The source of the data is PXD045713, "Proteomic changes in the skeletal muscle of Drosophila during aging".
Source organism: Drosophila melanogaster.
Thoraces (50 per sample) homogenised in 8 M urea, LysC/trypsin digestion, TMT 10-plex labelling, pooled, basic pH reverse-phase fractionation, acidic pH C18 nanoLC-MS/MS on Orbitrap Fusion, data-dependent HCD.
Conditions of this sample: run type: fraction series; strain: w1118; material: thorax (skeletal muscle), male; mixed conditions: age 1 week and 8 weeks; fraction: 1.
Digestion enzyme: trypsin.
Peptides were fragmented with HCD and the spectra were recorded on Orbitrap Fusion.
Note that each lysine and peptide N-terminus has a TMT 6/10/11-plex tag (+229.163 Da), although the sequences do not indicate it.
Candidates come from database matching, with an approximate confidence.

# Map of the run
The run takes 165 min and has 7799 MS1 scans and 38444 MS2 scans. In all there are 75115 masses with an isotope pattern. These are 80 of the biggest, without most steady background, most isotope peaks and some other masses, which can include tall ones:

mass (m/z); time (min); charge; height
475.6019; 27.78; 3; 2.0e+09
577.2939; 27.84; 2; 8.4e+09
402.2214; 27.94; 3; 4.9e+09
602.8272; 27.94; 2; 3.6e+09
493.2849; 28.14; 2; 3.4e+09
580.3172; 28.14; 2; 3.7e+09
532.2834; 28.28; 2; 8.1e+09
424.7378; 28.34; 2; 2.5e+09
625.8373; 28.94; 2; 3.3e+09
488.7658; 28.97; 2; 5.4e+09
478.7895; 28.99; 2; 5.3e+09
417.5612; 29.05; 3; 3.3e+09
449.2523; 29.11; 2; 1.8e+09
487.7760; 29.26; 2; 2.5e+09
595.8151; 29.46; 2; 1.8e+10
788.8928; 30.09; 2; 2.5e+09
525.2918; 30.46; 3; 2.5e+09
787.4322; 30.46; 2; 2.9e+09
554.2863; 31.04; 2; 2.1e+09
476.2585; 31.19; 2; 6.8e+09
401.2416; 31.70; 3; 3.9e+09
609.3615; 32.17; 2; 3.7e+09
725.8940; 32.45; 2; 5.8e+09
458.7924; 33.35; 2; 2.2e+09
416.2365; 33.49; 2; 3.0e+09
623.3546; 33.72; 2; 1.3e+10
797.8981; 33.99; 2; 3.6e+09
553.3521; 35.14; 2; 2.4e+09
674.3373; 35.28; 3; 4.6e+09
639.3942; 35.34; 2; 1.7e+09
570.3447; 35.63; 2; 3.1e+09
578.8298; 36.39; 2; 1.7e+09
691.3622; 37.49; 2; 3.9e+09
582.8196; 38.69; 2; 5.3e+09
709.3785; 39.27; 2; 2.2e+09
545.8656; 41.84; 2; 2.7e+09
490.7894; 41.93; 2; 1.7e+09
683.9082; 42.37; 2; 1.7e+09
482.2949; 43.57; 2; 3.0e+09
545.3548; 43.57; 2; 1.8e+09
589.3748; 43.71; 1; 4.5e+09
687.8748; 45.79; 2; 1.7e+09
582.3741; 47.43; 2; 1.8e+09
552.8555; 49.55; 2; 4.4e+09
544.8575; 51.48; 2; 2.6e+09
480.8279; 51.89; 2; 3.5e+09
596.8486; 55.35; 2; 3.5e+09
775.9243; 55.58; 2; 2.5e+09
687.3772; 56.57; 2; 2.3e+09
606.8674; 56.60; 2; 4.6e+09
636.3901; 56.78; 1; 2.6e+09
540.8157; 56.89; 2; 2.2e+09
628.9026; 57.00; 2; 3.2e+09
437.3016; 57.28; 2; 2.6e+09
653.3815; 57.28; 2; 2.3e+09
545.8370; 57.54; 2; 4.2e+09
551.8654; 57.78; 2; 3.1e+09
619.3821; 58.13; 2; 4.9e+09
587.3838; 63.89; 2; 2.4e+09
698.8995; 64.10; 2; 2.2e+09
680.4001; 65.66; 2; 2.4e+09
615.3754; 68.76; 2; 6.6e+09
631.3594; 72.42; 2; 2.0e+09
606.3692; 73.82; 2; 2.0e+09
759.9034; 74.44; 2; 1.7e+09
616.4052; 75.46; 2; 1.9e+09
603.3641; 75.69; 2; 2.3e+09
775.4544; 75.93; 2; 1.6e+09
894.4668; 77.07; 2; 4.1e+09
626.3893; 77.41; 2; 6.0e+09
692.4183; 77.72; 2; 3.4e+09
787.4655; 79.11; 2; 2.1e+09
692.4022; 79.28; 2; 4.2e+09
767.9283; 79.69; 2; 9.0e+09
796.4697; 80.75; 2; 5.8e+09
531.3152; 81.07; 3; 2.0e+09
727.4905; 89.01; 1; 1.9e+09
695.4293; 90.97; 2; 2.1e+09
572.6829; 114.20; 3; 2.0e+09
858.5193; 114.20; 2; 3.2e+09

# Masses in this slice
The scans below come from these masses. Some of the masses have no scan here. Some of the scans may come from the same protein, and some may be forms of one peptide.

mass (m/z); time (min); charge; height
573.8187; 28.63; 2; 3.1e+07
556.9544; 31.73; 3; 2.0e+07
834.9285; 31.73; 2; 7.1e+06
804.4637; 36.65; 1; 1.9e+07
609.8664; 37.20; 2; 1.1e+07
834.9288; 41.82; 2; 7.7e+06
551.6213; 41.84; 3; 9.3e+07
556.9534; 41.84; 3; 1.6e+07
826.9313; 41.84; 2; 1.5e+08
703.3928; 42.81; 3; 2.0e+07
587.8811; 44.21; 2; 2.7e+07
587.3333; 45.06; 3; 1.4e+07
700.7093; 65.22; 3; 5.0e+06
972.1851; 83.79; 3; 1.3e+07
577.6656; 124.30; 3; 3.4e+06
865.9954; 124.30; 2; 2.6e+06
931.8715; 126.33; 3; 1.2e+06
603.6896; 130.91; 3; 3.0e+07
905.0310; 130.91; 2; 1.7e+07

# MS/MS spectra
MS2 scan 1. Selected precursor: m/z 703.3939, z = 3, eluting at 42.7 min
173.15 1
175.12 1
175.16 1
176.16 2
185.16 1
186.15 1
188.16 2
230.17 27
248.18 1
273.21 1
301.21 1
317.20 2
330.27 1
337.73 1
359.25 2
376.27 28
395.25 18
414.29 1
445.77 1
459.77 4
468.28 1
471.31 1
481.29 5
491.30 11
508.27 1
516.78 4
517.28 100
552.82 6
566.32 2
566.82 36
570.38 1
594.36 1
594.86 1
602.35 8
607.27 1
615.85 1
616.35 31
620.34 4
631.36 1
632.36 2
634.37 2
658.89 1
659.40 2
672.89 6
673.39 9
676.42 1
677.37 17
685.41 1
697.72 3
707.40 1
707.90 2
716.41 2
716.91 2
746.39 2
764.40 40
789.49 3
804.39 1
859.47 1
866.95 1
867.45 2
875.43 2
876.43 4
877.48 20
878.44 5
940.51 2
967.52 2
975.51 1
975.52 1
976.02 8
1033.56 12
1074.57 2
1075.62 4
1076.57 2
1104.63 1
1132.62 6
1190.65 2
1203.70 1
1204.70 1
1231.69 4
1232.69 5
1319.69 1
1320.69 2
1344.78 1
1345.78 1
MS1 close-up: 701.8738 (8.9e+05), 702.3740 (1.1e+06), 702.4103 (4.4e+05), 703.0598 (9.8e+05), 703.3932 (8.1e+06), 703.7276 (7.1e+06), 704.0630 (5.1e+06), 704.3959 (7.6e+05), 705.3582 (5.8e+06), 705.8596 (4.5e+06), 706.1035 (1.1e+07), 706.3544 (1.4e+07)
Candidates, best first:
- SKDEDVVISGEDK: 99%
Ions assigned: {"whole tag": 230.17, "b1": 317.20, "b2++": 337.73, "y1": 376.27, "b3++": 395.25, "b4++": 459.77, "y2": 491.30, "b5-H2O++": 508.27, "b5++": 517.28, "b6++": 566.82, "b7++": 616.35, "y3": 620.34, "b8++": 672.89, "b8++ iso1": 673.39, "y4": 677.37, "precursor-NH3+++": 697.72, "b9-H2O++": 707.40, "b9++": 716.41, "b9++ iso1": 716.91, "y5-H2O": 746.39, "y5": 764.40, "b3": 789.49, "y6-H2O": 859.47, "b12++": 866.95, "b12++ iso1": 867.45, "y6": 877.48, "b5": 1033.56, "y8": 1075.62, "a6": 1104.63, "b6": 1132.62, "y9": 1190.65, "a7": 1203.70, "a7 iso1": 1204.70, "b7": 1231.69, "b7 iso1": 1232.69, "y10": 1319.69, "y10 iso1": 1320.69, "b8": 1344.78, "b8 iso1": 1345.78}

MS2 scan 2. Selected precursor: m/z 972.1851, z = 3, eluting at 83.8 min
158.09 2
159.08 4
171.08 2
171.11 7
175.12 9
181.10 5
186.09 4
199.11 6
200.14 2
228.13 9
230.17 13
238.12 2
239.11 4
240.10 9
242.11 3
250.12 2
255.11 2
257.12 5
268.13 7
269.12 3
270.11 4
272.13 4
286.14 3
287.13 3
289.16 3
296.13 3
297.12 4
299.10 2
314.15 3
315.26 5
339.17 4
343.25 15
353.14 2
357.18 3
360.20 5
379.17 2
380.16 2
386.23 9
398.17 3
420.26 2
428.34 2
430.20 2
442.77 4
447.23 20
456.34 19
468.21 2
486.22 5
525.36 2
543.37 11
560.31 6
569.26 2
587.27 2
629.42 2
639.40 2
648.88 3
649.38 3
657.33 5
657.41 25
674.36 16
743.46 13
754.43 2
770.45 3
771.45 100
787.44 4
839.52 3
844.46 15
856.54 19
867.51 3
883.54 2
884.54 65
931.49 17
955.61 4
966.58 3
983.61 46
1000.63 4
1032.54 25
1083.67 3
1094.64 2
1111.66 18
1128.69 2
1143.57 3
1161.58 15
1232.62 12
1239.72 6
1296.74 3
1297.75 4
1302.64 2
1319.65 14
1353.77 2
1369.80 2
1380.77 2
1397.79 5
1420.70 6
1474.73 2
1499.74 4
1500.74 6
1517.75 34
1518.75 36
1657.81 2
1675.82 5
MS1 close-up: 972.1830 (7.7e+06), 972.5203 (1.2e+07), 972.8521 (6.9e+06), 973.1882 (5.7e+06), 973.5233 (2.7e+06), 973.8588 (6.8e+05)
Candidates, best first:
- LLSNNIVQQGTPTSAETSGINISANR: 99%
Ions assigned: {"y1-NH3": 158.09, "int(GT)": 159.08, "int(GI)": 171.11, "y1": 175.12, "int(TP-H2O)": 181.10, "int(QG)": 186.09, "int(TP)": 199.11, "int(NI-CO)": 200.14, "int(NI)": 228.13, "whole tag": 230.17, "int(QQ)": 257.12, "int(PTS-H2O)": 268.13, "int(QGT-H2O)": 269.12, "y2-NH3": 272.13, "int(PTS)": 286.14, "int(QGT)": 287.13, "y2": 289.16, "int(QQG)": 314.15, "a1": 315.26, "b1": 343.25, "int(GTPT)": 357.18, "y3": 360.20, "a2": 428.34, "y4-NH3": 430.20, "y4": 447.23, "b2": 456.34, "int(PTSAE)": 486.22, "b3-H2O": 525.36, "b3": 543.37, "y5": 560.31, "int(PTSAET)": 587.27, "a4": 629.42, "b4-H2O": 639.40, "y6-NH3": 657.33, "b4": 657.41, "y6": 674.36, "a5": 743.46, "b5-NH3": 754.43, "b5": 771.45, "y7": 787.44, "y8": 844.46, "a6": 856.54, "b6-NH3": 867.51, "b6": 884.54, "y9": 931.49, "a7": 955.61, "b7-NH3": 966.58, "b7": 983.61, "y10": 1032.54, "a8": 1083.67, "b8-NH3": 1094.64, "b8": 1111.66, "y11-H2O": 1143.57, "y11": 1161.58, "y12": 1232.62, "b9": 1239.72, "b10": 1296.74, "b10 iso1": 1297.75, "y13": 1319.65, "a11": 1369.80, "b11-NH3": 1380.77, "b11": 1397.79, "y14": 1420.70, "y15-H2O": 1499.74, "y15-NH3": 1500.74, "y15": 1517.75, "y15 iso1": 1518.75, "y17-H2O": 1657.81, "y17": 1675.82}

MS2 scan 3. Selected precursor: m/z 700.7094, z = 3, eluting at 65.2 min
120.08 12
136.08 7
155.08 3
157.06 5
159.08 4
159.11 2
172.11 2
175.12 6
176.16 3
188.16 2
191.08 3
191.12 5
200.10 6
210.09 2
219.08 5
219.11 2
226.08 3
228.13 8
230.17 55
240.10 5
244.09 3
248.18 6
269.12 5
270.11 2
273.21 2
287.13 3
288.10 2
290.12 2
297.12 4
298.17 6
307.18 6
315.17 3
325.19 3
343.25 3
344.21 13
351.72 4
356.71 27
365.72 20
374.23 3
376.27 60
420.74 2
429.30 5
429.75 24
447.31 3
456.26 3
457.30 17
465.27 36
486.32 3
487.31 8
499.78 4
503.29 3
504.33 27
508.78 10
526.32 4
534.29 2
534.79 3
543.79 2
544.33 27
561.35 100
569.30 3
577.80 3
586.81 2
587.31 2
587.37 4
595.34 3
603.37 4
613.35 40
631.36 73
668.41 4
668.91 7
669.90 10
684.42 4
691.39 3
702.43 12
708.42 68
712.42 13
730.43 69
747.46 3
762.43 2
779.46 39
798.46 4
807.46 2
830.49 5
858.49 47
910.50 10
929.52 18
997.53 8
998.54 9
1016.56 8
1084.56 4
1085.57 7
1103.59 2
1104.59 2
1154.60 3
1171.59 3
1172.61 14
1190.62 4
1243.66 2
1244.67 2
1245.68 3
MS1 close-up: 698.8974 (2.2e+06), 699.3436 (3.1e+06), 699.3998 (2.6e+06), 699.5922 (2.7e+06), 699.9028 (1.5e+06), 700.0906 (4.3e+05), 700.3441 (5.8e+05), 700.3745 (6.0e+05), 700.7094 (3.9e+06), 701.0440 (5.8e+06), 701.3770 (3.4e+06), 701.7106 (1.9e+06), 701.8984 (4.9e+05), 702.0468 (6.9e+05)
Candidates, best first:
- NISSVQASSSMAFGQK: 99%
Ions assigned: {"Imm-F": 120.08, "int(AS)": 159.08, "int(QA-CO)": 172.11, "int(SM-CO)": 191.08, "int(AF-CO)": 191.12, "int(QA)": 200.10, "int(SM)": 219.08, "int(AF)": 219.11, "int(VQ)": 228.13, "whole tag": 230.17, "int(QAS-H2O)": 269.12, "int(QAS)": 287.13, "int(SMA)": 290.12, "int(SVQ)": 315.17, "b1": 344.21, "y1": 376.27, "a2": 429.30, "b2": 457.30, "y2-H2O": 486.32, "y2-NH3": 487.31, "y2": 504.33, "b3-H2O": 526.32, "b3": 544.33, "y3": 561.35, "a4": 603.37, "b4-H2O": 613.35, "b4": 631.36, "y4-NH3": 691.39, "a5": 702.43, "y4": 708.42, "b5-H2O": 712.42, "b5": 730.43, "y5-NH3": 762.43, "y5": 779.46, "a6": 830.49, "b6": 858.49, "y6": 910.50, "b7": 929.52, "y7": 997.53, "b8-H2O": 998.54, "b8": 1016.56, "y8": 1084.56, "b9-H2O": 1085.57, "b9": 1103.59, "b9 iso1": 1104.59, "y9": 1171.59, "b10-H2O": 1172.61, "b10": 1190.62}

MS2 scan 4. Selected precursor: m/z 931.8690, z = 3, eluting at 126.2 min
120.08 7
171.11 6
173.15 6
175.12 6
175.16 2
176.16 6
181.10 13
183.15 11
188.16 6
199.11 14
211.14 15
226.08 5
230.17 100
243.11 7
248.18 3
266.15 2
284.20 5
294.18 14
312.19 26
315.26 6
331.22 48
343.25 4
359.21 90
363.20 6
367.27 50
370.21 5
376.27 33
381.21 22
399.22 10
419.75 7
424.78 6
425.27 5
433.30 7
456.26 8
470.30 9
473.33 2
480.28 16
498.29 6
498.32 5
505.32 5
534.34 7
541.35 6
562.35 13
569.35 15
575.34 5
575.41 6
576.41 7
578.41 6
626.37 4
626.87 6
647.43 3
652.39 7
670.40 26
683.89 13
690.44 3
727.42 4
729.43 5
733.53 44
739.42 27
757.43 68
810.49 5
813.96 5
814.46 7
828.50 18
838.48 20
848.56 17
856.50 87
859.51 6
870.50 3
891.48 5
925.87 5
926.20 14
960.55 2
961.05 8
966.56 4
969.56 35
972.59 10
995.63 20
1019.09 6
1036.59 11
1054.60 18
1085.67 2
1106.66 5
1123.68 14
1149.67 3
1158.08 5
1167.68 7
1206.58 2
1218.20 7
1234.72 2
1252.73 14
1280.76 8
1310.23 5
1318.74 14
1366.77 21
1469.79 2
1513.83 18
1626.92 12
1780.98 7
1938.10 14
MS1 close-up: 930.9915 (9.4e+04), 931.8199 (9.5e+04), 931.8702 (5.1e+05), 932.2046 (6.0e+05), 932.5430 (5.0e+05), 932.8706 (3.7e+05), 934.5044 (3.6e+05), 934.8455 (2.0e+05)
Candidates, best first:
- EPLTSVPTILFNEQFDKK: 99%
Ions assigned: {"Imm-F": 120.08, "int(PT-CO)": 171.11, "int(PT-H2O)": 181.10, "int(PL-CO)": 183.15, "int(PT)": 199.11, "int(PL)": 211.14, "whole tag": 230.17, "int(PLT-H2O)": 294.18, "int(PLT)": 312.19, "a1": 331.22, "b1": 359.21, "y2++": 367.27, "y1": 376.27, "int(PLTS)": 399.22, "y3++": 424.78, "int(PTIL)": 425.27, "b2": 456.26, "int(PLTSV)": 498.29, "y4++": 498.32, "a3": 541.35, "y5++": 562.35, "b3": 569.35, "y6++": 626.87, "b4-H2O": 652.39, "b4": 670.40, "y7++": 683.89, "a5": 729.43, "y2": 733.53, "b5-H2O": 739.42, "b5": 757.43, "y9++": 813.96, "y9++ iso1": 814.46, "a6": 828.50, "b6-H2O": 838.48, "y3": 848.56, "b6": 856.50, "y10++": 870.50, "precursor-H2O+++": 925.87, "precursor-NH3+++": 926.20, "y12-H2O++": 960.55, "y12-NH3++": 961.05, "y12++": 969.56, "y4": 995.63, "y13++": 1019.09, "b8-H2O": 1036.59, "b8": 1054.60, "y5-NH3": 1106.66, "y5": 1123.68, "b9-H2O": 1149.67, "b9": 1167.68, "y17++": 1218.20, "y6-H2O": 1234.72, "y6": 1252.73, "b10": 1280.76, "y7": 1366.77, "y8": 1513.83, "y9": 1626.92, "y12": 1938.10}

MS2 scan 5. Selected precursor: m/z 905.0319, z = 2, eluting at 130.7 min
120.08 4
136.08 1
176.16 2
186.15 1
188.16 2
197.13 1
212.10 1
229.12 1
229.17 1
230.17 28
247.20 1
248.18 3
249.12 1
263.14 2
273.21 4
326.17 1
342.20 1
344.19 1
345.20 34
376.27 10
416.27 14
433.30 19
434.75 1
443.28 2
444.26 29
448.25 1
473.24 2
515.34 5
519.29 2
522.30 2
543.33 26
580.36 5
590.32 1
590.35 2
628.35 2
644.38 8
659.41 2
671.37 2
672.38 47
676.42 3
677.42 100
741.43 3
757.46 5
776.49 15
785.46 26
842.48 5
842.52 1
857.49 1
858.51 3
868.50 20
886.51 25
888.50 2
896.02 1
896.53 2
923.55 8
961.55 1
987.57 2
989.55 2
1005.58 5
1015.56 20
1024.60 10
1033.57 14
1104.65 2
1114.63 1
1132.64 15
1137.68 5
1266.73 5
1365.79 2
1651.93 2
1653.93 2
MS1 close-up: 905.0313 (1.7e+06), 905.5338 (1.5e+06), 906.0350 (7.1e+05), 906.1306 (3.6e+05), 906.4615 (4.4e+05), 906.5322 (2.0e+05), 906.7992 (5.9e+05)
Candidates, best first:
- DVVELTFVPFGK: 99%
Ions assigned: {"Imm-F": 120.08, "int(VP)": 197.13, "int(VE)": 229.12, "whole tag": 230.17, "int(TF)": 249.12, "int(VEL)": 342.20, "int(FVP)": 344.19, "b1": 345.20, "y1": 376.27, "a2": 416.27, "y2": 433.30, "b2": 444.26, "a3": 515.34, "b3": 543.33, "y3": 580.36, "a4": 644.38, "y4-H2O": 659.41, "b4": 672.38, "y4": 677.42, "a5": 757.46, "y5": 776.49, "b5": 785.46, "a6": 858.51, "b6-H2O": 868.50, "b6": 886.51, "precursor-H2O++": 896.02, "precursor-H2O++ iso1": 896.53, "y6": 923.55, "a7": 1005.58, "b7-H2O": 1015.56, "y7": 1024.60, "b7": 1033.57, "a8": 1104.65, "b8-H2O": 1114.63, "b8": 1132.64, "y8": 1137.68, "y9": 1266.73, "y10": 1365.79}

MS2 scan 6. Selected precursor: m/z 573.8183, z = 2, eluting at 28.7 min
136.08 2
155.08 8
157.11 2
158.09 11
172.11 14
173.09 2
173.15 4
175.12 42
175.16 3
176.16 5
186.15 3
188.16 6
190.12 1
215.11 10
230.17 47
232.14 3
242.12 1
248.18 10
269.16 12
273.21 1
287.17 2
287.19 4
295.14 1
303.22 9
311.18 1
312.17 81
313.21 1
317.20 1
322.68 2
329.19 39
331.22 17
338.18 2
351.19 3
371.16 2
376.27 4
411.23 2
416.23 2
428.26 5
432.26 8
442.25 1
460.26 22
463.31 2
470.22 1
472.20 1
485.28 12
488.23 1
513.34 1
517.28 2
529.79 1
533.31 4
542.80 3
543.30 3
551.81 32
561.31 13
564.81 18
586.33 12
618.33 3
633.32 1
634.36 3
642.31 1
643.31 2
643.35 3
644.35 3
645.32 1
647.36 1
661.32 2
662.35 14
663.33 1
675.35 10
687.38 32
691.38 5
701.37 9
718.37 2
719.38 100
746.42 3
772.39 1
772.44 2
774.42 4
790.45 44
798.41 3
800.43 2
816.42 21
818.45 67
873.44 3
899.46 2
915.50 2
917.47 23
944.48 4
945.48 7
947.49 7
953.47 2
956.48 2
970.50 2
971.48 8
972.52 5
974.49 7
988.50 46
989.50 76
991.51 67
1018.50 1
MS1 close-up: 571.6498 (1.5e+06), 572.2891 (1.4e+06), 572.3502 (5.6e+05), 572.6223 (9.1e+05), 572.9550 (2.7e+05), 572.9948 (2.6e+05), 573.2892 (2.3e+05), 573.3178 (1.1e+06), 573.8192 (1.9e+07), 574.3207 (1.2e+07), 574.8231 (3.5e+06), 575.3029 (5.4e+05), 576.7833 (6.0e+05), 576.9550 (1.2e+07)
Candidates, best first:
- TETTGVPGR: 99%
Ions assigned: {"int(PG)": 155.08, "y1-H2O": 157.11, "y1-NH3": 158.09, "y1": 175.12, "y2-NH3": 215.11, "whole tag": 230.17, "y2": 232.14, "a1": 303.22, "y3-H2O": 311.18, "y3-NH3": 312.17, "y3": 329.19, "b1": 331.22, "y4-NH3": 411.23, "y4": 428.26, "a2": 432.26, "b2-H2O": 442.25, "b2": 460.26, "y5": 485.28, "a3": 533.31, "b3-H2O": 543.30, "b3": 561.31, "precursor-H2O++": 564.81, "y6": 586.33, "a4": 634.36, "b4-H2O": 644.35, "b4": 662.35, "y7": 687.38, "a5": 691.38, "b5-H2O": 701.37, "b5": 719.38, "a6": 790.45, "y8-H2O": 798.41, "b6-H2O": 800.43, "y8": 816.42, "b6": 818.45, "b7": 915.50, "b8": 972.52}

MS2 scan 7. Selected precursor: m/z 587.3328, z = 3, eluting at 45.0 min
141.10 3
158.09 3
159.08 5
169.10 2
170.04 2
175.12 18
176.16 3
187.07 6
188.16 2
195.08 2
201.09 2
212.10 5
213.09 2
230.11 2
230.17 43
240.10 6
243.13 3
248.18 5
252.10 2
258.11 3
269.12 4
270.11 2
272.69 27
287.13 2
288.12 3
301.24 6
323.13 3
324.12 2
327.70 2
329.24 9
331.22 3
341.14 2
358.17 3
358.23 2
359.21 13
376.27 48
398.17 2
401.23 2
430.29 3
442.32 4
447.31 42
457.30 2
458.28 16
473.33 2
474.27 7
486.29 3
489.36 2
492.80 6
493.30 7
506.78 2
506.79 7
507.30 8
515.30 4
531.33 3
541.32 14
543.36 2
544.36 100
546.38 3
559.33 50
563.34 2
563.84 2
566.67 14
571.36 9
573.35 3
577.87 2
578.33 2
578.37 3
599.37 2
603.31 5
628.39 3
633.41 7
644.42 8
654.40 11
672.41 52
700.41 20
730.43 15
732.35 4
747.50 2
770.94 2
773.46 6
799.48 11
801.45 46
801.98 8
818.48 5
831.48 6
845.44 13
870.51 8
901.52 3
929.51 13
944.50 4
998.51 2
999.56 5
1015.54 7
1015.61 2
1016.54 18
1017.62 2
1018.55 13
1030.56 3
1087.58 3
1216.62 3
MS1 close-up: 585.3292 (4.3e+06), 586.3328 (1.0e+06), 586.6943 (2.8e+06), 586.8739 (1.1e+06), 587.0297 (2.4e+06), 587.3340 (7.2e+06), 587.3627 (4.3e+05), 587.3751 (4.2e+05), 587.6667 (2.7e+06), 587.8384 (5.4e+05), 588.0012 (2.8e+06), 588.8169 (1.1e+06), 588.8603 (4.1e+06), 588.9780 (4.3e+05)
Candidates, best first:
- EVTIEQTGEPAK: 99%
Ions assigned: {"int(PA-CO)": 141.10, "int(TG)": 159.08, "int(PA)": 169.10, "int(GE)": 187.07, "int(QT-H2O)": 212.10, "int(QT)": 230.11, "whole tag": 230.17, "int(EQ-H2O)": 240.10, "int(IE)": 243.13, "int(EQ)": 258.11, "int(QTG-H2O)": 269.12, "int(TGE-H2O)": 270.11, "y3++": 272.69, "int(QTG)": 287.13, "int(TGE)": 288.12, "a1": 331.22, "b1": 359.21, "y1": 376.27, "a2": 430.29, "y2": 447.31, "b2": 458.28, "a3": 531.33, "b3-H2O": 541.32, "y3": 544.36, "b3": 559.33, "a4": 644.42, "b4-H2O": 654.40, "b4": 672.41, "y5": 730.43, "a5": 773.46, "b5": 801.45, "y6": 831.48, "a6": 901.52, "b6": 929.51, "b7": 1030.56, "b8": 1087.58, "b9": 1216.62}

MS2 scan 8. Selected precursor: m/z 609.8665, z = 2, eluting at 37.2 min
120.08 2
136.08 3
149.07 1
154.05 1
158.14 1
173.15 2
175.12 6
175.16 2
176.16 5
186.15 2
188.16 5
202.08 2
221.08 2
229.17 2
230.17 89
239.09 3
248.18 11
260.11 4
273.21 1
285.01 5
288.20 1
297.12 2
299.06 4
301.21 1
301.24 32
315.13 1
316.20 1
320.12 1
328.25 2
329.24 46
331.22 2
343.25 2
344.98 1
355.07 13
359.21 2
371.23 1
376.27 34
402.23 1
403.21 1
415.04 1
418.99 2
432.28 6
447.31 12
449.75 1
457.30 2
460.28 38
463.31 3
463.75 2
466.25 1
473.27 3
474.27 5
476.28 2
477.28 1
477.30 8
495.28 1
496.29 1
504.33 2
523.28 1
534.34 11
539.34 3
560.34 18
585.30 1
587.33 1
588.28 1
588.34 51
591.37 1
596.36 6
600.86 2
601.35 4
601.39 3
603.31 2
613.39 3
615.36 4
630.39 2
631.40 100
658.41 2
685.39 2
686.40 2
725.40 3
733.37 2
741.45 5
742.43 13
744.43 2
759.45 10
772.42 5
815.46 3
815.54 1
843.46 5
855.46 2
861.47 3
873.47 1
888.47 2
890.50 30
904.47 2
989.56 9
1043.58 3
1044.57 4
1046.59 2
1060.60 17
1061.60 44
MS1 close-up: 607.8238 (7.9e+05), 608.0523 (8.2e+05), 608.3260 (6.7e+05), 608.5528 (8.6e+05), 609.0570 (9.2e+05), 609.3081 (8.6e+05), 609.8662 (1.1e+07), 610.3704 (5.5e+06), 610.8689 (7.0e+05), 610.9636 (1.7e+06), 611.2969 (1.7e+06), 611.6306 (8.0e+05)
Candidates, best first:
- VMQPSAK: 99%
Ions assigned: {"whole tag": 230.17, "int(MQ)": 260.11, "a1": 301.24, "y4++": 316.20, "b1": 329.24, "y5-H2O++": 371.23, "y1": 376.27, "a2": 432.28, "y2": 447.31, "b2": 460.28, "y3": 534.34, "a3": 560.34, "b3": 588.34, "precursor-H2O++": 600.86, "precursor-NH3++": 601.35, "y4-H2O": 613.39, "y4": 631.40, "b4": 685.39, "y5-H2O": 741.45, "y5-NH3": 742.43, "a5": 744.43, "y5": 759.45, "b5": 772.42, "a6": 815.46, "b6": 843.46, "y6-NH3": 873.47, "y6": 890.50}

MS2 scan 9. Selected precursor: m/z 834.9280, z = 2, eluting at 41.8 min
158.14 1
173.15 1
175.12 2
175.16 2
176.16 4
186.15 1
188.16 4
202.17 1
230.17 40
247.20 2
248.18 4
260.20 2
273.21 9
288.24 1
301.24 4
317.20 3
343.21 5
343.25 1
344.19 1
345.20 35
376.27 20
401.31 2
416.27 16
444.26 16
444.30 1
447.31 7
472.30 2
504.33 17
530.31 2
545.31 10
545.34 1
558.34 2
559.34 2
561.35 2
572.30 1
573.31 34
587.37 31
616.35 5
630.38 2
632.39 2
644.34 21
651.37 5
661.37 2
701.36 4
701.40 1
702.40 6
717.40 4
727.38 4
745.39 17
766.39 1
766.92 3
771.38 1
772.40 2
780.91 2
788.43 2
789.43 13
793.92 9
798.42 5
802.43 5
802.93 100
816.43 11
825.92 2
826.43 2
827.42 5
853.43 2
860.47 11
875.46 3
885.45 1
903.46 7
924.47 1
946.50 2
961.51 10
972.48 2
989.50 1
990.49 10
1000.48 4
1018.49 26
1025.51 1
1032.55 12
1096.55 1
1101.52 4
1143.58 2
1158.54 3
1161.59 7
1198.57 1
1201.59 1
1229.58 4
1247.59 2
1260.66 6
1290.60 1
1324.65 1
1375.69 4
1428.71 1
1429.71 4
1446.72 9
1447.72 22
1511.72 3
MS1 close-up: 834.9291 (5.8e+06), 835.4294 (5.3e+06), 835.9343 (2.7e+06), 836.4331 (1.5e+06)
Candidates, best first:
- DVEATASDM(ox)GAK: 99%
Ions assigned: {"whole tag": 230.17, "a1": 317.20, "b1": 345.20, "y1": 376.27, "a2": 416.27, "b2": 444.26, "y2": 447.31, "y3": 504.33, "a3": 545.31, "b3": 573.31, "y4-CH4SO": 587.37, "a4": 616.35, "b4": 644.34, "y4": 651.37, "y5-CH4SO": 702.40, "a5": 717.40, "b5-H2O": 727.38, "b5": 745.39, "y5": 766.39, "a6": 788.43, "y6-CH4SO": 789.43, "b6-H2O": 798.42, "precursor-CH4SO++": 802.93, "b6": 816.43, "precursor-H2O++": 825.92, "precursor-H2O++ iso1": 826.43, "y6": 853.43, "y7-CH4SO": 860.47, "a7": 875.46, "b7-H2O": 885.45, "b7": 903.46, "y7": 924.47, "y8-CH4SO": 961.51, "a8": 990.49, "b8-H2O": 1000.48, "b8": 1018.49, "y8": 1025.51, "y9-CH4SO": 1032.55, "y9": 1096.55, "b9-CH4SO": 1101.52, "b10-CH4SO": 1158.54, "y10-CH4SO": 1161.59, "b11-CH4SO": 1229.58, "y11-CH4SO": 1260.66, "y11": 1324.65}

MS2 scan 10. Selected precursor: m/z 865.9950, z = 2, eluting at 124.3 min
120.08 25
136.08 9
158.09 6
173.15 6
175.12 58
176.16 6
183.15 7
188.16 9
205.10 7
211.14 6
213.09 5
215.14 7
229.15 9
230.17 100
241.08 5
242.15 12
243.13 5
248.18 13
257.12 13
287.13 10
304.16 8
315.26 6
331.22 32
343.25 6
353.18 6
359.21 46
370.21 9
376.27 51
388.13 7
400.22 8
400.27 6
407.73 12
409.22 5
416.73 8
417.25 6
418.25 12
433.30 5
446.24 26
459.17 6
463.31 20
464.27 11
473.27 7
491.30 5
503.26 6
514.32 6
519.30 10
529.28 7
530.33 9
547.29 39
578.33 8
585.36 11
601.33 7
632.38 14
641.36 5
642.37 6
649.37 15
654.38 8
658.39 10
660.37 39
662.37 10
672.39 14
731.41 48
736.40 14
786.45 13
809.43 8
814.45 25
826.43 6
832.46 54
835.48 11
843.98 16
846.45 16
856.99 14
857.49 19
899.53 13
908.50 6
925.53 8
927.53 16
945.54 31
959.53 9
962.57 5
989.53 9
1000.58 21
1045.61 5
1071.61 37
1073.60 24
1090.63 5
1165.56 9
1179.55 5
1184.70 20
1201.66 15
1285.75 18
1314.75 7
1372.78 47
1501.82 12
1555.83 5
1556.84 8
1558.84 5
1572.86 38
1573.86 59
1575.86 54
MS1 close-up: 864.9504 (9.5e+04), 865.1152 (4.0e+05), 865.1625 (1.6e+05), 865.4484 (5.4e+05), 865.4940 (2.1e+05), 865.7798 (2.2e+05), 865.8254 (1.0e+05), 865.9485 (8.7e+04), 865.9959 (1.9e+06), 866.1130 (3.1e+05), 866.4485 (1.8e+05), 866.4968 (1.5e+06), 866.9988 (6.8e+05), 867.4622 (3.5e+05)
Candidates, best first:
- ESTLATLQQLLER: 99%
Ions assigned: {"y1-NH3": 158.09, "y1": 175.12, "int(TL)": 215.14, "whole tag": 230.17, "int(LQ)": 242.15, "int(LE)": 243.13, "int(QQ)": 257.12, "y2-NH3": 287.13, "y2": 304.16, "a1": 331.22, "b1": 359.21, "int(LQQ)": 370.21, "y3-NH3": 400.22, "y3": 417.25, "a2": 418.25, "b2": 446.24, "a3": 519.30, "b3-H2O": 529.28, "y4": 530.33, "b3": 547.29, "a4": 632.38, "y5-NH3": 641.36, "b4-H2O": 642.37, "y5": 658.39, "b4": 660.37, "b5": 731.41, "y6": 786.45, "b6-H2O": 814.45, "b6": 832.46, "precursor-H2O++": 856.99, "precursor-H2O++ iso1": 857.49, "y7": 899.53, "b7-H2O": 927.53, "b7": 945.54, "y8": 1000.58, "a8": 1045.61, "y9": 1071.61, "b8": 1073.60, "y10": 1184.70, "b9": 1201.66, "y11": 1285.75, "b10": 1314.75, "y12": 1372.78}

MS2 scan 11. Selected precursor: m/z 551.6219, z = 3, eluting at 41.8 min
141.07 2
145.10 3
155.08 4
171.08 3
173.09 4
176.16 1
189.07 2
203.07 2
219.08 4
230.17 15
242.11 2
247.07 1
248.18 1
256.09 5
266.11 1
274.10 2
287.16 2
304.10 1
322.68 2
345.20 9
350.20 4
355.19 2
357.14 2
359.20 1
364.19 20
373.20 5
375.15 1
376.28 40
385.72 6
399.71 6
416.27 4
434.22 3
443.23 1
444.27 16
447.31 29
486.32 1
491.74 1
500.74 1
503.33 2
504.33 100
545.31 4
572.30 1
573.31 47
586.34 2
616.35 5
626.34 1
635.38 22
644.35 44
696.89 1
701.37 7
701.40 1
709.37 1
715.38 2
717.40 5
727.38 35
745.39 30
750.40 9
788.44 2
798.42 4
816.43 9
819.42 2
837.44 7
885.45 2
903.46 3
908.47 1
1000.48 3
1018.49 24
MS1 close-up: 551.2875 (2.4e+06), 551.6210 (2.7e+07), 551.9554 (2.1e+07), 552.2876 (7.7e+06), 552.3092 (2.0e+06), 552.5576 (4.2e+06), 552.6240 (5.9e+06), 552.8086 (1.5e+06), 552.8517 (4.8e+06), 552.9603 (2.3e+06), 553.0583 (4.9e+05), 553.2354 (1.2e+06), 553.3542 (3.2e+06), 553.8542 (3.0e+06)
Against scan 9, this peptide measures about 16.00 Da lighter. Shared peaks include scan 9's b4, b5, b6, b7, b8, y1, y2 and y3. Shifted by that mass: that scan's y4 to 635.38, y5 to 750.40, y6 to 837.44, y7 to 908.47.
Candidates, best first:
- DVEATASDMGAK: 99%
Ions assigned: {"int(AT-CO)": 145.10, "int(AT-H2O)": 155.08, "int(AT)": 173.09, "int(MG)": 189.07, "int(SD)": 203.07, "int(DM-CO)": 219.08, "whole tag": 230.17, "int(DM)": 247.07, "int(ASD-H2O)": 256.09, "int(ASD)": 274.10, "int(DMG)": 304.10, "b1": 345.20, "int(TASD)": 375.15, "y1": 376.28, "a2": 416.27, "b2": 444.27, "y2": 447.31, "y3-H2O": 486.32, "y3": 504.33, "a3": 545.31, "b3": 573.31, "a4": 616.35, "b4-H2O": 626.34, "y4": 635.38, "b4": 644.35, "a5": 717.40, "b5-H2O": 727.38, "b5": 745.39, "y5": 750.40, "a6": 788.44, "b6-H2O": 798.42, "b6": 816.43, "y6-H2O": 819.42, "y6": 837.44, "b7-H2O": 885.45, "b7": 903.46, "y7": 908.47, "b8-H2O": 1000.48, "b8": 1018.49}

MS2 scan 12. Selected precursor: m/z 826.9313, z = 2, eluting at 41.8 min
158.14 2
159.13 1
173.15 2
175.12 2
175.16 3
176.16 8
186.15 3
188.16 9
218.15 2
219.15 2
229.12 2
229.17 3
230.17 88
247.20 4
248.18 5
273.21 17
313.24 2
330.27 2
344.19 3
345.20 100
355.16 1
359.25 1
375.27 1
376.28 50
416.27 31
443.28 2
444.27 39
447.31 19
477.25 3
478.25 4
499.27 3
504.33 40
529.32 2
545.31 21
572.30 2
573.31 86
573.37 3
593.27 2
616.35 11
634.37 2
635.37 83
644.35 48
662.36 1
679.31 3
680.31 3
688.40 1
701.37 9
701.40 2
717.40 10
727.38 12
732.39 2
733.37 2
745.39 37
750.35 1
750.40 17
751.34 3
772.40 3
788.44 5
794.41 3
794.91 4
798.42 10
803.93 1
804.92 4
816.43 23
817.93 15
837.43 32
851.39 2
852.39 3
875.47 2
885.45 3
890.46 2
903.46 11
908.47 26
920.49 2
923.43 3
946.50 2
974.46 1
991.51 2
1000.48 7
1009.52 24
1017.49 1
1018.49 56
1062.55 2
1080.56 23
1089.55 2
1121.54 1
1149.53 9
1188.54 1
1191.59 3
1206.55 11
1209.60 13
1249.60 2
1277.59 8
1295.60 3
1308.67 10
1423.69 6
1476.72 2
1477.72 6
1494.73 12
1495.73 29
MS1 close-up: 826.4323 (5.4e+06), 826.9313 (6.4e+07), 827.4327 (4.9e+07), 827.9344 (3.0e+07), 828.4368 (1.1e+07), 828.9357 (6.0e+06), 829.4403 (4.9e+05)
The same neutral mass as scan 11, in a different charge state and at about the same time. Recurring here: scan 11's b8, y1, y2, y3, y4, y5, y6 and y7.
Candidates, best first:
- DVEATASDMGAK: 99%
Ions assigned: {"int(VE)": 229.12, "whole tag": 230.17, "b1": 345.20, "y1-NH3": 359.25, "y1": 376.28, "a2": 416.27, "b2": 444.27, "y2": 447.31, "y3": 504.33, "a3": 545.31, "b3": 573.31, "a4": 616.35, "y4": 635.37, "b4": 644.35, "a5": 717.40, "b5-H2O": 727.38, "y5-H2O": 732.39, "y5-NH3": 733.37, "b5": 745.39, "y5": 750.40, "a6": 788.44, "b6-H2O": 798.42, "b6": 816.43, "precursor-H2O++": 817.93, "y6": 837.43, "a7": 875.47, "b7-H2O": 885.45, "y7-H2O": 890.46, "b7": 903.46, "y7": 908.47, "y8-H2O": 991.51, "b8-H2O": 1000.48, "y8": 1009.52, "b8": 1018.49, "y9-H2O": 1062.55, "y9": 1080.56, "a9": 1121.54, "b9": 1149.53, "b10-H2O": 1188.54, "y10-H2O": 1191.59, "b10": 1206.55, "y10": 1209.60, "a11": 1249.60, "b11": 1277.59, "y11": 1308.67}

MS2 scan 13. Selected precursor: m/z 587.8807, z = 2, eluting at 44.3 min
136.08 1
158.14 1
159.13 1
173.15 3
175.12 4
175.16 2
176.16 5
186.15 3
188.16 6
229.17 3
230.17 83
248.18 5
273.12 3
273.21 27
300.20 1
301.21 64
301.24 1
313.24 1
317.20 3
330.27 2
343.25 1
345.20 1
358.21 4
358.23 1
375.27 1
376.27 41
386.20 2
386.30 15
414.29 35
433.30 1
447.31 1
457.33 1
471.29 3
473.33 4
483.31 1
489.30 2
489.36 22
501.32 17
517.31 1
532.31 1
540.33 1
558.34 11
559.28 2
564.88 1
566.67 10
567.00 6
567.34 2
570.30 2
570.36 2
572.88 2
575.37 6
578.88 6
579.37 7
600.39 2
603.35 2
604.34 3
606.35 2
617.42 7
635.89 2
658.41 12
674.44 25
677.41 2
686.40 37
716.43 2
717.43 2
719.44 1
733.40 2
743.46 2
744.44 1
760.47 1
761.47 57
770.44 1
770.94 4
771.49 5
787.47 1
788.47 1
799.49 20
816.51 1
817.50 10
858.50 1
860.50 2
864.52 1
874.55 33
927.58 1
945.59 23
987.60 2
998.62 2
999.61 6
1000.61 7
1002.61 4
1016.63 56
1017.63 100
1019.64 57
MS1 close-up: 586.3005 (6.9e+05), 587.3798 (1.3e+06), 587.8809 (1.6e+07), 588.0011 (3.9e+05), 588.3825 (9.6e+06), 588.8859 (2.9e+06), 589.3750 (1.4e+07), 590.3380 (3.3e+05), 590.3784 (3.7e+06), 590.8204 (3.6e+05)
Candidates, best first:
- AISGQLK: 75%
- ALSGQIK: 25%
Mass alone cannot separate the I and L versions.
Ions assigned, taking the likeliest candidate: {"whole tag": 230.17, "int(SGQ)": 273.12, "a1": 273.21, "b1": 301.21, "y1": 376.27, "int(ISGQ)": 386.20, "a2": 386.30, "b2": 414.29, "a3": 473.33, "b3-H2O": 483.31, "y2": 489.36, "b3": 501.32, "b4-H2O": 540.33, "b4": 558.34, "precursor-H2O++": 578.88, "precursor-NH3++": 579.37, "y3-NH3": 600.39, "y3": 617.42, "a5": 658.41, "y4": 674.44, "b5": 686.40, "y5-H2O": 743.46, "y5-NH3": 744.44, "y5": 761.47, "a6": 771.49, "b6": 799.49, "y6": 874.55}

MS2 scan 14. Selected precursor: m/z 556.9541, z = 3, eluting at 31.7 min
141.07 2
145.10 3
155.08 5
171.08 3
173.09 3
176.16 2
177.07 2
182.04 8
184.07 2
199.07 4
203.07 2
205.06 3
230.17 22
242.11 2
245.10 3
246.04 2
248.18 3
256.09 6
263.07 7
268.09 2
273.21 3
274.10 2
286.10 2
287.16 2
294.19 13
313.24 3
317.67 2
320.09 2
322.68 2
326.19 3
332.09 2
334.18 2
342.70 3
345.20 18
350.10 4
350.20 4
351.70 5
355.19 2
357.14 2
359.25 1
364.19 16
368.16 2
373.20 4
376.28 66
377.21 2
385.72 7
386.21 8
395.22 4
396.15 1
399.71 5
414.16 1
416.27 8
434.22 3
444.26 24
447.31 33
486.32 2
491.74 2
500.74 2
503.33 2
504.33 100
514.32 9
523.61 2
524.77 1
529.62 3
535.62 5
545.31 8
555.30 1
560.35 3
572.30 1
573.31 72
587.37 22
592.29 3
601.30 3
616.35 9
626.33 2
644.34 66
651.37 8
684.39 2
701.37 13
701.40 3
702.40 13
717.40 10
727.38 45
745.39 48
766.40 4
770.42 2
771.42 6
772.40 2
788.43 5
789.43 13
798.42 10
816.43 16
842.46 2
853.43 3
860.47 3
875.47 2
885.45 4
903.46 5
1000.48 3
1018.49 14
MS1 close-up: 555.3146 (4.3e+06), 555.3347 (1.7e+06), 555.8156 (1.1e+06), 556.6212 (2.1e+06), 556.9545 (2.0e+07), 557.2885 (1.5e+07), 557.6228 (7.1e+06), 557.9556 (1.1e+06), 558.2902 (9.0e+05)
The same neutral mass as scan 9, at another charge, but 10 min earlier. Shared peaks include that scan's b7, b8, y1, y2, y3, y4, y5 and y6.
Candidates, best first:
- DVEATASDM(ox)GAK: 99%
Ions assigned: {"int(AT-CO)": 145.10, "int(AT-H2O)": 155.08, "int(AT)": 173.09, "int(M(ox)G-CO)": 177.07, "int(SD)": 203.07, "int(M(ox)G)": 205.06, "whole tag": 230.17, "int(ASD-H2O)": 256.09, "int(DM(ox))": 263.07, "int(ASD)": 274.10, "y4-CH4SO++": 294.19, "y4-NH3++": 317.67, "int(DM(ox)G)": 320.09, "y4++": 326.19, "int(SDM(ox)-H2O)": 332.09, "b1": 345.20, "int(SDM(ox))": 350.10, "y1-NH3": 359.25, "y1": 376.28, "a2": 416.27, "b2": 444.26, "y2": 447.31, "y3-H2O": 486.32, "y3": 504.33, "precursor-CH4SO+++": 535.62, "a3": 545.31, "b3-H2O": 555.30, "b3": 573.31, "y4-CH4SO": 587.37, "a4": 616.35, "b4-H2O": 626.33, "b4": 644.34, "y4": 651.37, "y5-CH4SO": 702.40, "a5": 717.40, "b5-H2O": 727.38, "b5": 745.39, "y5": 766.40, "a6": 788.43, "y6-CH4SO": 789.43, "b6-H2O": 798.42, "b6": 816.43, "y6": 853.43, "y7-CH4SO": 860.47, "a7": 875.47, "b7-H2O": 885.45, "b7": 903.46, "b8-H2O": 1000.48, "b8": 1018.49}

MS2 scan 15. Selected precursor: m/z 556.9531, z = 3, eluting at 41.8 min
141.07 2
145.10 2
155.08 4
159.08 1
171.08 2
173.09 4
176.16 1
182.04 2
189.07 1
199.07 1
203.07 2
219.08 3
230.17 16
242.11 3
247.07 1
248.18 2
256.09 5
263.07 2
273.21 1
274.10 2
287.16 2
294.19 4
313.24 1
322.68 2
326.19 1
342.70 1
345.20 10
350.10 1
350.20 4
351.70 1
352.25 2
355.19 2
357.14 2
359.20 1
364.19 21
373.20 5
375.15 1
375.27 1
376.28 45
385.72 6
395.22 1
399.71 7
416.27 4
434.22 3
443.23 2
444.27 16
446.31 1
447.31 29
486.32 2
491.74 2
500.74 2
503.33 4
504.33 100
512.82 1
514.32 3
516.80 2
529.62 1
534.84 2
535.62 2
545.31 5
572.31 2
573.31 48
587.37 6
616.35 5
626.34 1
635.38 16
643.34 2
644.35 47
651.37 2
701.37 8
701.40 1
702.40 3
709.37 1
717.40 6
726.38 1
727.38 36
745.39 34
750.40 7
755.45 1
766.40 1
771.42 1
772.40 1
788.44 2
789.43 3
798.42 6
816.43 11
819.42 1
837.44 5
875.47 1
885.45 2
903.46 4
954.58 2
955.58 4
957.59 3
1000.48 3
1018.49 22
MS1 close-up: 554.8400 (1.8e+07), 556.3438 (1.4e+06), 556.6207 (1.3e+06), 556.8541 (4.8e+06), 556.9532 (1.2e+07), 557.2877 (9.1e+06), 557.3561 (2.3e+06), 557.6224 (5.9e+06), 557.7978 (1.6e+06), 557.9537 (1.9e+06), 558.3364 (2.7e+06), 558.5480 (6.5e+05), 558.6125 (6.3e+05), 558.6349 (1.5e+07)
Same precursor as scan 14, but 10 min later. Recurring here: scan 14's b7, b8, y1, y2, y3, y4, y4++ and y5.
Candidates, best first:
- DVEATASDM(ox)GAK: 99%
Ions assigned: {"int(AS-H2O)": 141.07, "int(AT-CO)": 145.10, "int(AT-H2O)": 155.08, "int(AS)": 159.08, "int(AT)": 173.09, "int(SD)": 203.07, "whole tag": 230.17, "int(ASD-H2O)": 256.09, "int(DM(ox))": 263.07, "int(ASD)": 274.10, "y4-CH4SO++": 294.19, "y4++": 326.19, "b1": 345.20, "int(SDM(ox))": 350.10, "int(TASD)": 375.15, "y1": 376.28, "a2": 416.27, "b2": 444.27, "y2": 447.31, "y3-H2O": 486.32, "y3": 504.33, "precursor-CH4SO+++": 535.62, "a3": 545.31, "b3": 573.31, "y4-CH4SO": 587.37, "a4": 616.35, "b4-H2O": 626.34, "b4": 644.35, "y4": 651.37, "y5-CH4SO": 702.40, "a5": 717.40, "b5-H2O": 727.38, "b5": 745.39, "y5": 766.40, "a6": 788.44, "y6-CH4SO": 789.43, "b6-H2O": 798.42, "b6": 816.43, "a7": 875.47, "b7-H2O": 885.45, "b7": 903.46, "b8-H2O": 1000.48, "b8": 1018.49}

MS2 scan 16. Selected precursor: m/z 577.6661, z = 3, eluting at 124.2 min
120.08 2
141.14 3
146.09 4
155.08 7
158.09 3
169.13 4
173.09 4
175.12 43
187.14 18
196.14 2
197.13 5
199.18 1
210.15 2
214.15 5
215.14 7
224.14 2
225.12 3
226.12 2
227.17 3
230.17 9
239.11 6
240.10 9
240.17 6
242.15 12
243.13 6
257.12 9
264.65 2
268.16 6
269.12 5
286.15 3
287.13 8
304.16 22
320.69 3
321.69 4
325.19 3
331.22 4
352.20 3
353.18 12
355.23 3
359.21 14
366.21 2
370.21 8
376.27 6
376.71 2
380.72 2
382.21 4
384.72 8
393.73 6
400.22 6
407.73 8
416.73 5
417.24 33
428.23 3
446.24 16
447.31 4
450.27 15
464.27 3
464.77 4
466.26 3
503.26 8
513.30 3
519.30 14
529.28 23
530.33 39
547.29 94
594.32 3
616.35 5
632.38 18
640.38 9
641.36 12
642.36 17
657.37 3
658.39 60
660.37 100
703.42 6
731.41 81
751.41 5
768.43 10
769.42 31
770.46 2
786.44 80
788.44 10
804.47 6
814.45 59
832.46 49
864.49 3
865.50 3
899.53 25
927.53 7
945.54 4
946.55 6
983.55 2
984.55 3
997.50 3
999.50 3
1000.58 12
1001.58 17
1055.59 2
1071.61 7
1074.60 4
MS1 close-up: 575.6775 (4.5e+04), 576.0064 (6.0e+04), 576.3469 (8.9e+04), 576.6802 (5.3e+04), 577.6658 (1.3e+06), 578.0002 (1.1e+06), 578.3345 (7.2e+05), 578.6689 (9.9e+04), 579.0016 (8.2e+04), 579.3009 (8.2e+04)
Same neutral mass as scan 10, at another charge and at about the same time. Shared peaks include that scan's y2, y3, y4, y5, y6, y7, y8 and y9.
Candidates, best first:
- ESTLATLQQLLER: 99%
Ions assigned: {"int(AT-H2O)": 155.08, "y1-NH3": 158.09, "int(AT)": 173.09, "y1": 175.12, "int(TL-CO)": 187.14, "int(TL-H2O)": 197.13, "int(LL-CO)": 199.18, "int(LQ-CO)": 214.15, "int(TL)": 215.14, "int(LE-H2O)": 225.12, "int(LL)": 227.17, "whole tag": 230.17, "int(LQ)": 242.15, "int(LE)": 243.13, "int(QQ)": 257.12, "y2-H2O": 286.15, "y2-NH3": 287.13, "y2": 304.16, "y5-H2O++": 320.69, "a1": 331.22, "int(QLL)": 355.23, "b1": 359.21, "int(LQQ)": 370.21, "y6-H2O++": 384.72, "y6++": 393.73, "y3-NH3": 400.22, "y3": 417.24, "b2-H2O": 428.23, "b2": 446.24, "y7++": 450.27, "y4-NH3": 513.30, "a3": 519.30, "b3-H2O": 529.28, "y4": 530.33, "b3": 547.29, "a4": 632.38, "y5-H2O": 640.38, "y5-NH3": 641.36, "b4-H2O": 642.36, "y5": 658.39, "b4": 660.37, "a5": 703.42, "b5": 731.41, "y6-H2O": 768.43, "y6-NH3": 769.42, "y6": 786.44, "a6": 804.47, "b6-H2O": 814.45, "b6": 832.46, "y7": 899.53, "b7-H2O": 927.53, "b7": 945.54, "y8-NH3": 983.55, "y8-NH3 iso1": 984.55, "y8": 1000.58, "b8-H2O": 1055.59, "y9": 1071.61}

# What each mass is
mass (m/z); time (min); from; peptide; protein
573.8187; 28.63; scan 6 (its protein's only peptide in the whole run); TETTGVPGR; Gycbeta100B (rests on one peptide)
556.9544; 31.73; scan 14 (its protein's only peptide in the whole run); DVEATASDM(ox)GAK; mfas-RK (rests on one peptide)
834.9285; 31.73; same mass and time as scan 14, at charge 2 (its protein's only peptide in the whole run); DVEATASDM(ox)GAK; mfas-RK (rests on one peptide)
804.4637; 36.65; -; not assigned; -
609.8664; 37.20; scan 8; VMQPSAK; smid
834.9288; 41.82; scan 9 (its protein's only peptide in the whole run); DVEATASDM(ox)GAK; mfas-RK (rests on one peptide)
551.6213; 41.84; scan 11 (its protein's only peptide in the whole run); DVEATASDMGAK; mfas-RK (rests on one peptide)
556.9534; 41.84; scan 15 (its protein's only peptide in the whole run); DVEATASDM(ox)GAK; mfas-RK (rests on one peptide)
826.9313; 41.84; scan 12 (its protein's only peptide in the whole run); DVEATASDMGAK; mfas-RK (rests on one peptide)
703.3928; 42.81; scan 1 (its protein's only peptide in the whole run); SKDEDVVISGEDK; Polr2G (rests on one peptide)
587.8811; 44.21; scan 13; AISGQLK (I or L uncertain); smid
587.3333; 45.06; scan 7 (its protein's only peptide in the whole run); EVTIEQTGEPAK; Hsp22 (rests on one peptide)
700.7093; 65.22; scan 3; NISSVQASSSMAFGQK; Hcf
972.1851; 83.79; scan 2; LLSNNIVQQGTPTSAETSGINISANR; Hcf
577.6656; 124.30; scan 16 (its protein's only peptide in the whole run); ESTLATLQQLLER; Hcs (rests on one peptide)
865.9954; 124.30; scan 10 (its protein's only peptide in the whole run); ESTLATLQQLLER; Hcs (rests on one peptide)
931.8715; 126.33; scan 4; EPLTSVPTILFNEQFDKK; GILT1
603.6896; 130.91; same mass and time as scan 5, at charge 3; DVVELTFVPFGK; GILT1
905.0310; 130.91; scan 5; DVVELTFVPFGK; GILT1

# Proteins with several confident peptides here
- Scans 2 and 3: 2 peptides of Host cell factor (Hcf, Q9V4C8). These scans cover residues 451-476 and 885-900 of its 1500 residues.
- Scans 4 and 5: 2 peptides of GILT-like protein 1 (GILT1, Q95RA9). These scans cover residues 56-67 and 177-194 of its 250 residues.
- Scans 8 and 13: 2 peptides of Smallminded, isoform A (smid, Q9VS62). These scans cover residues 303-309 and 643-649 of its 944 residues.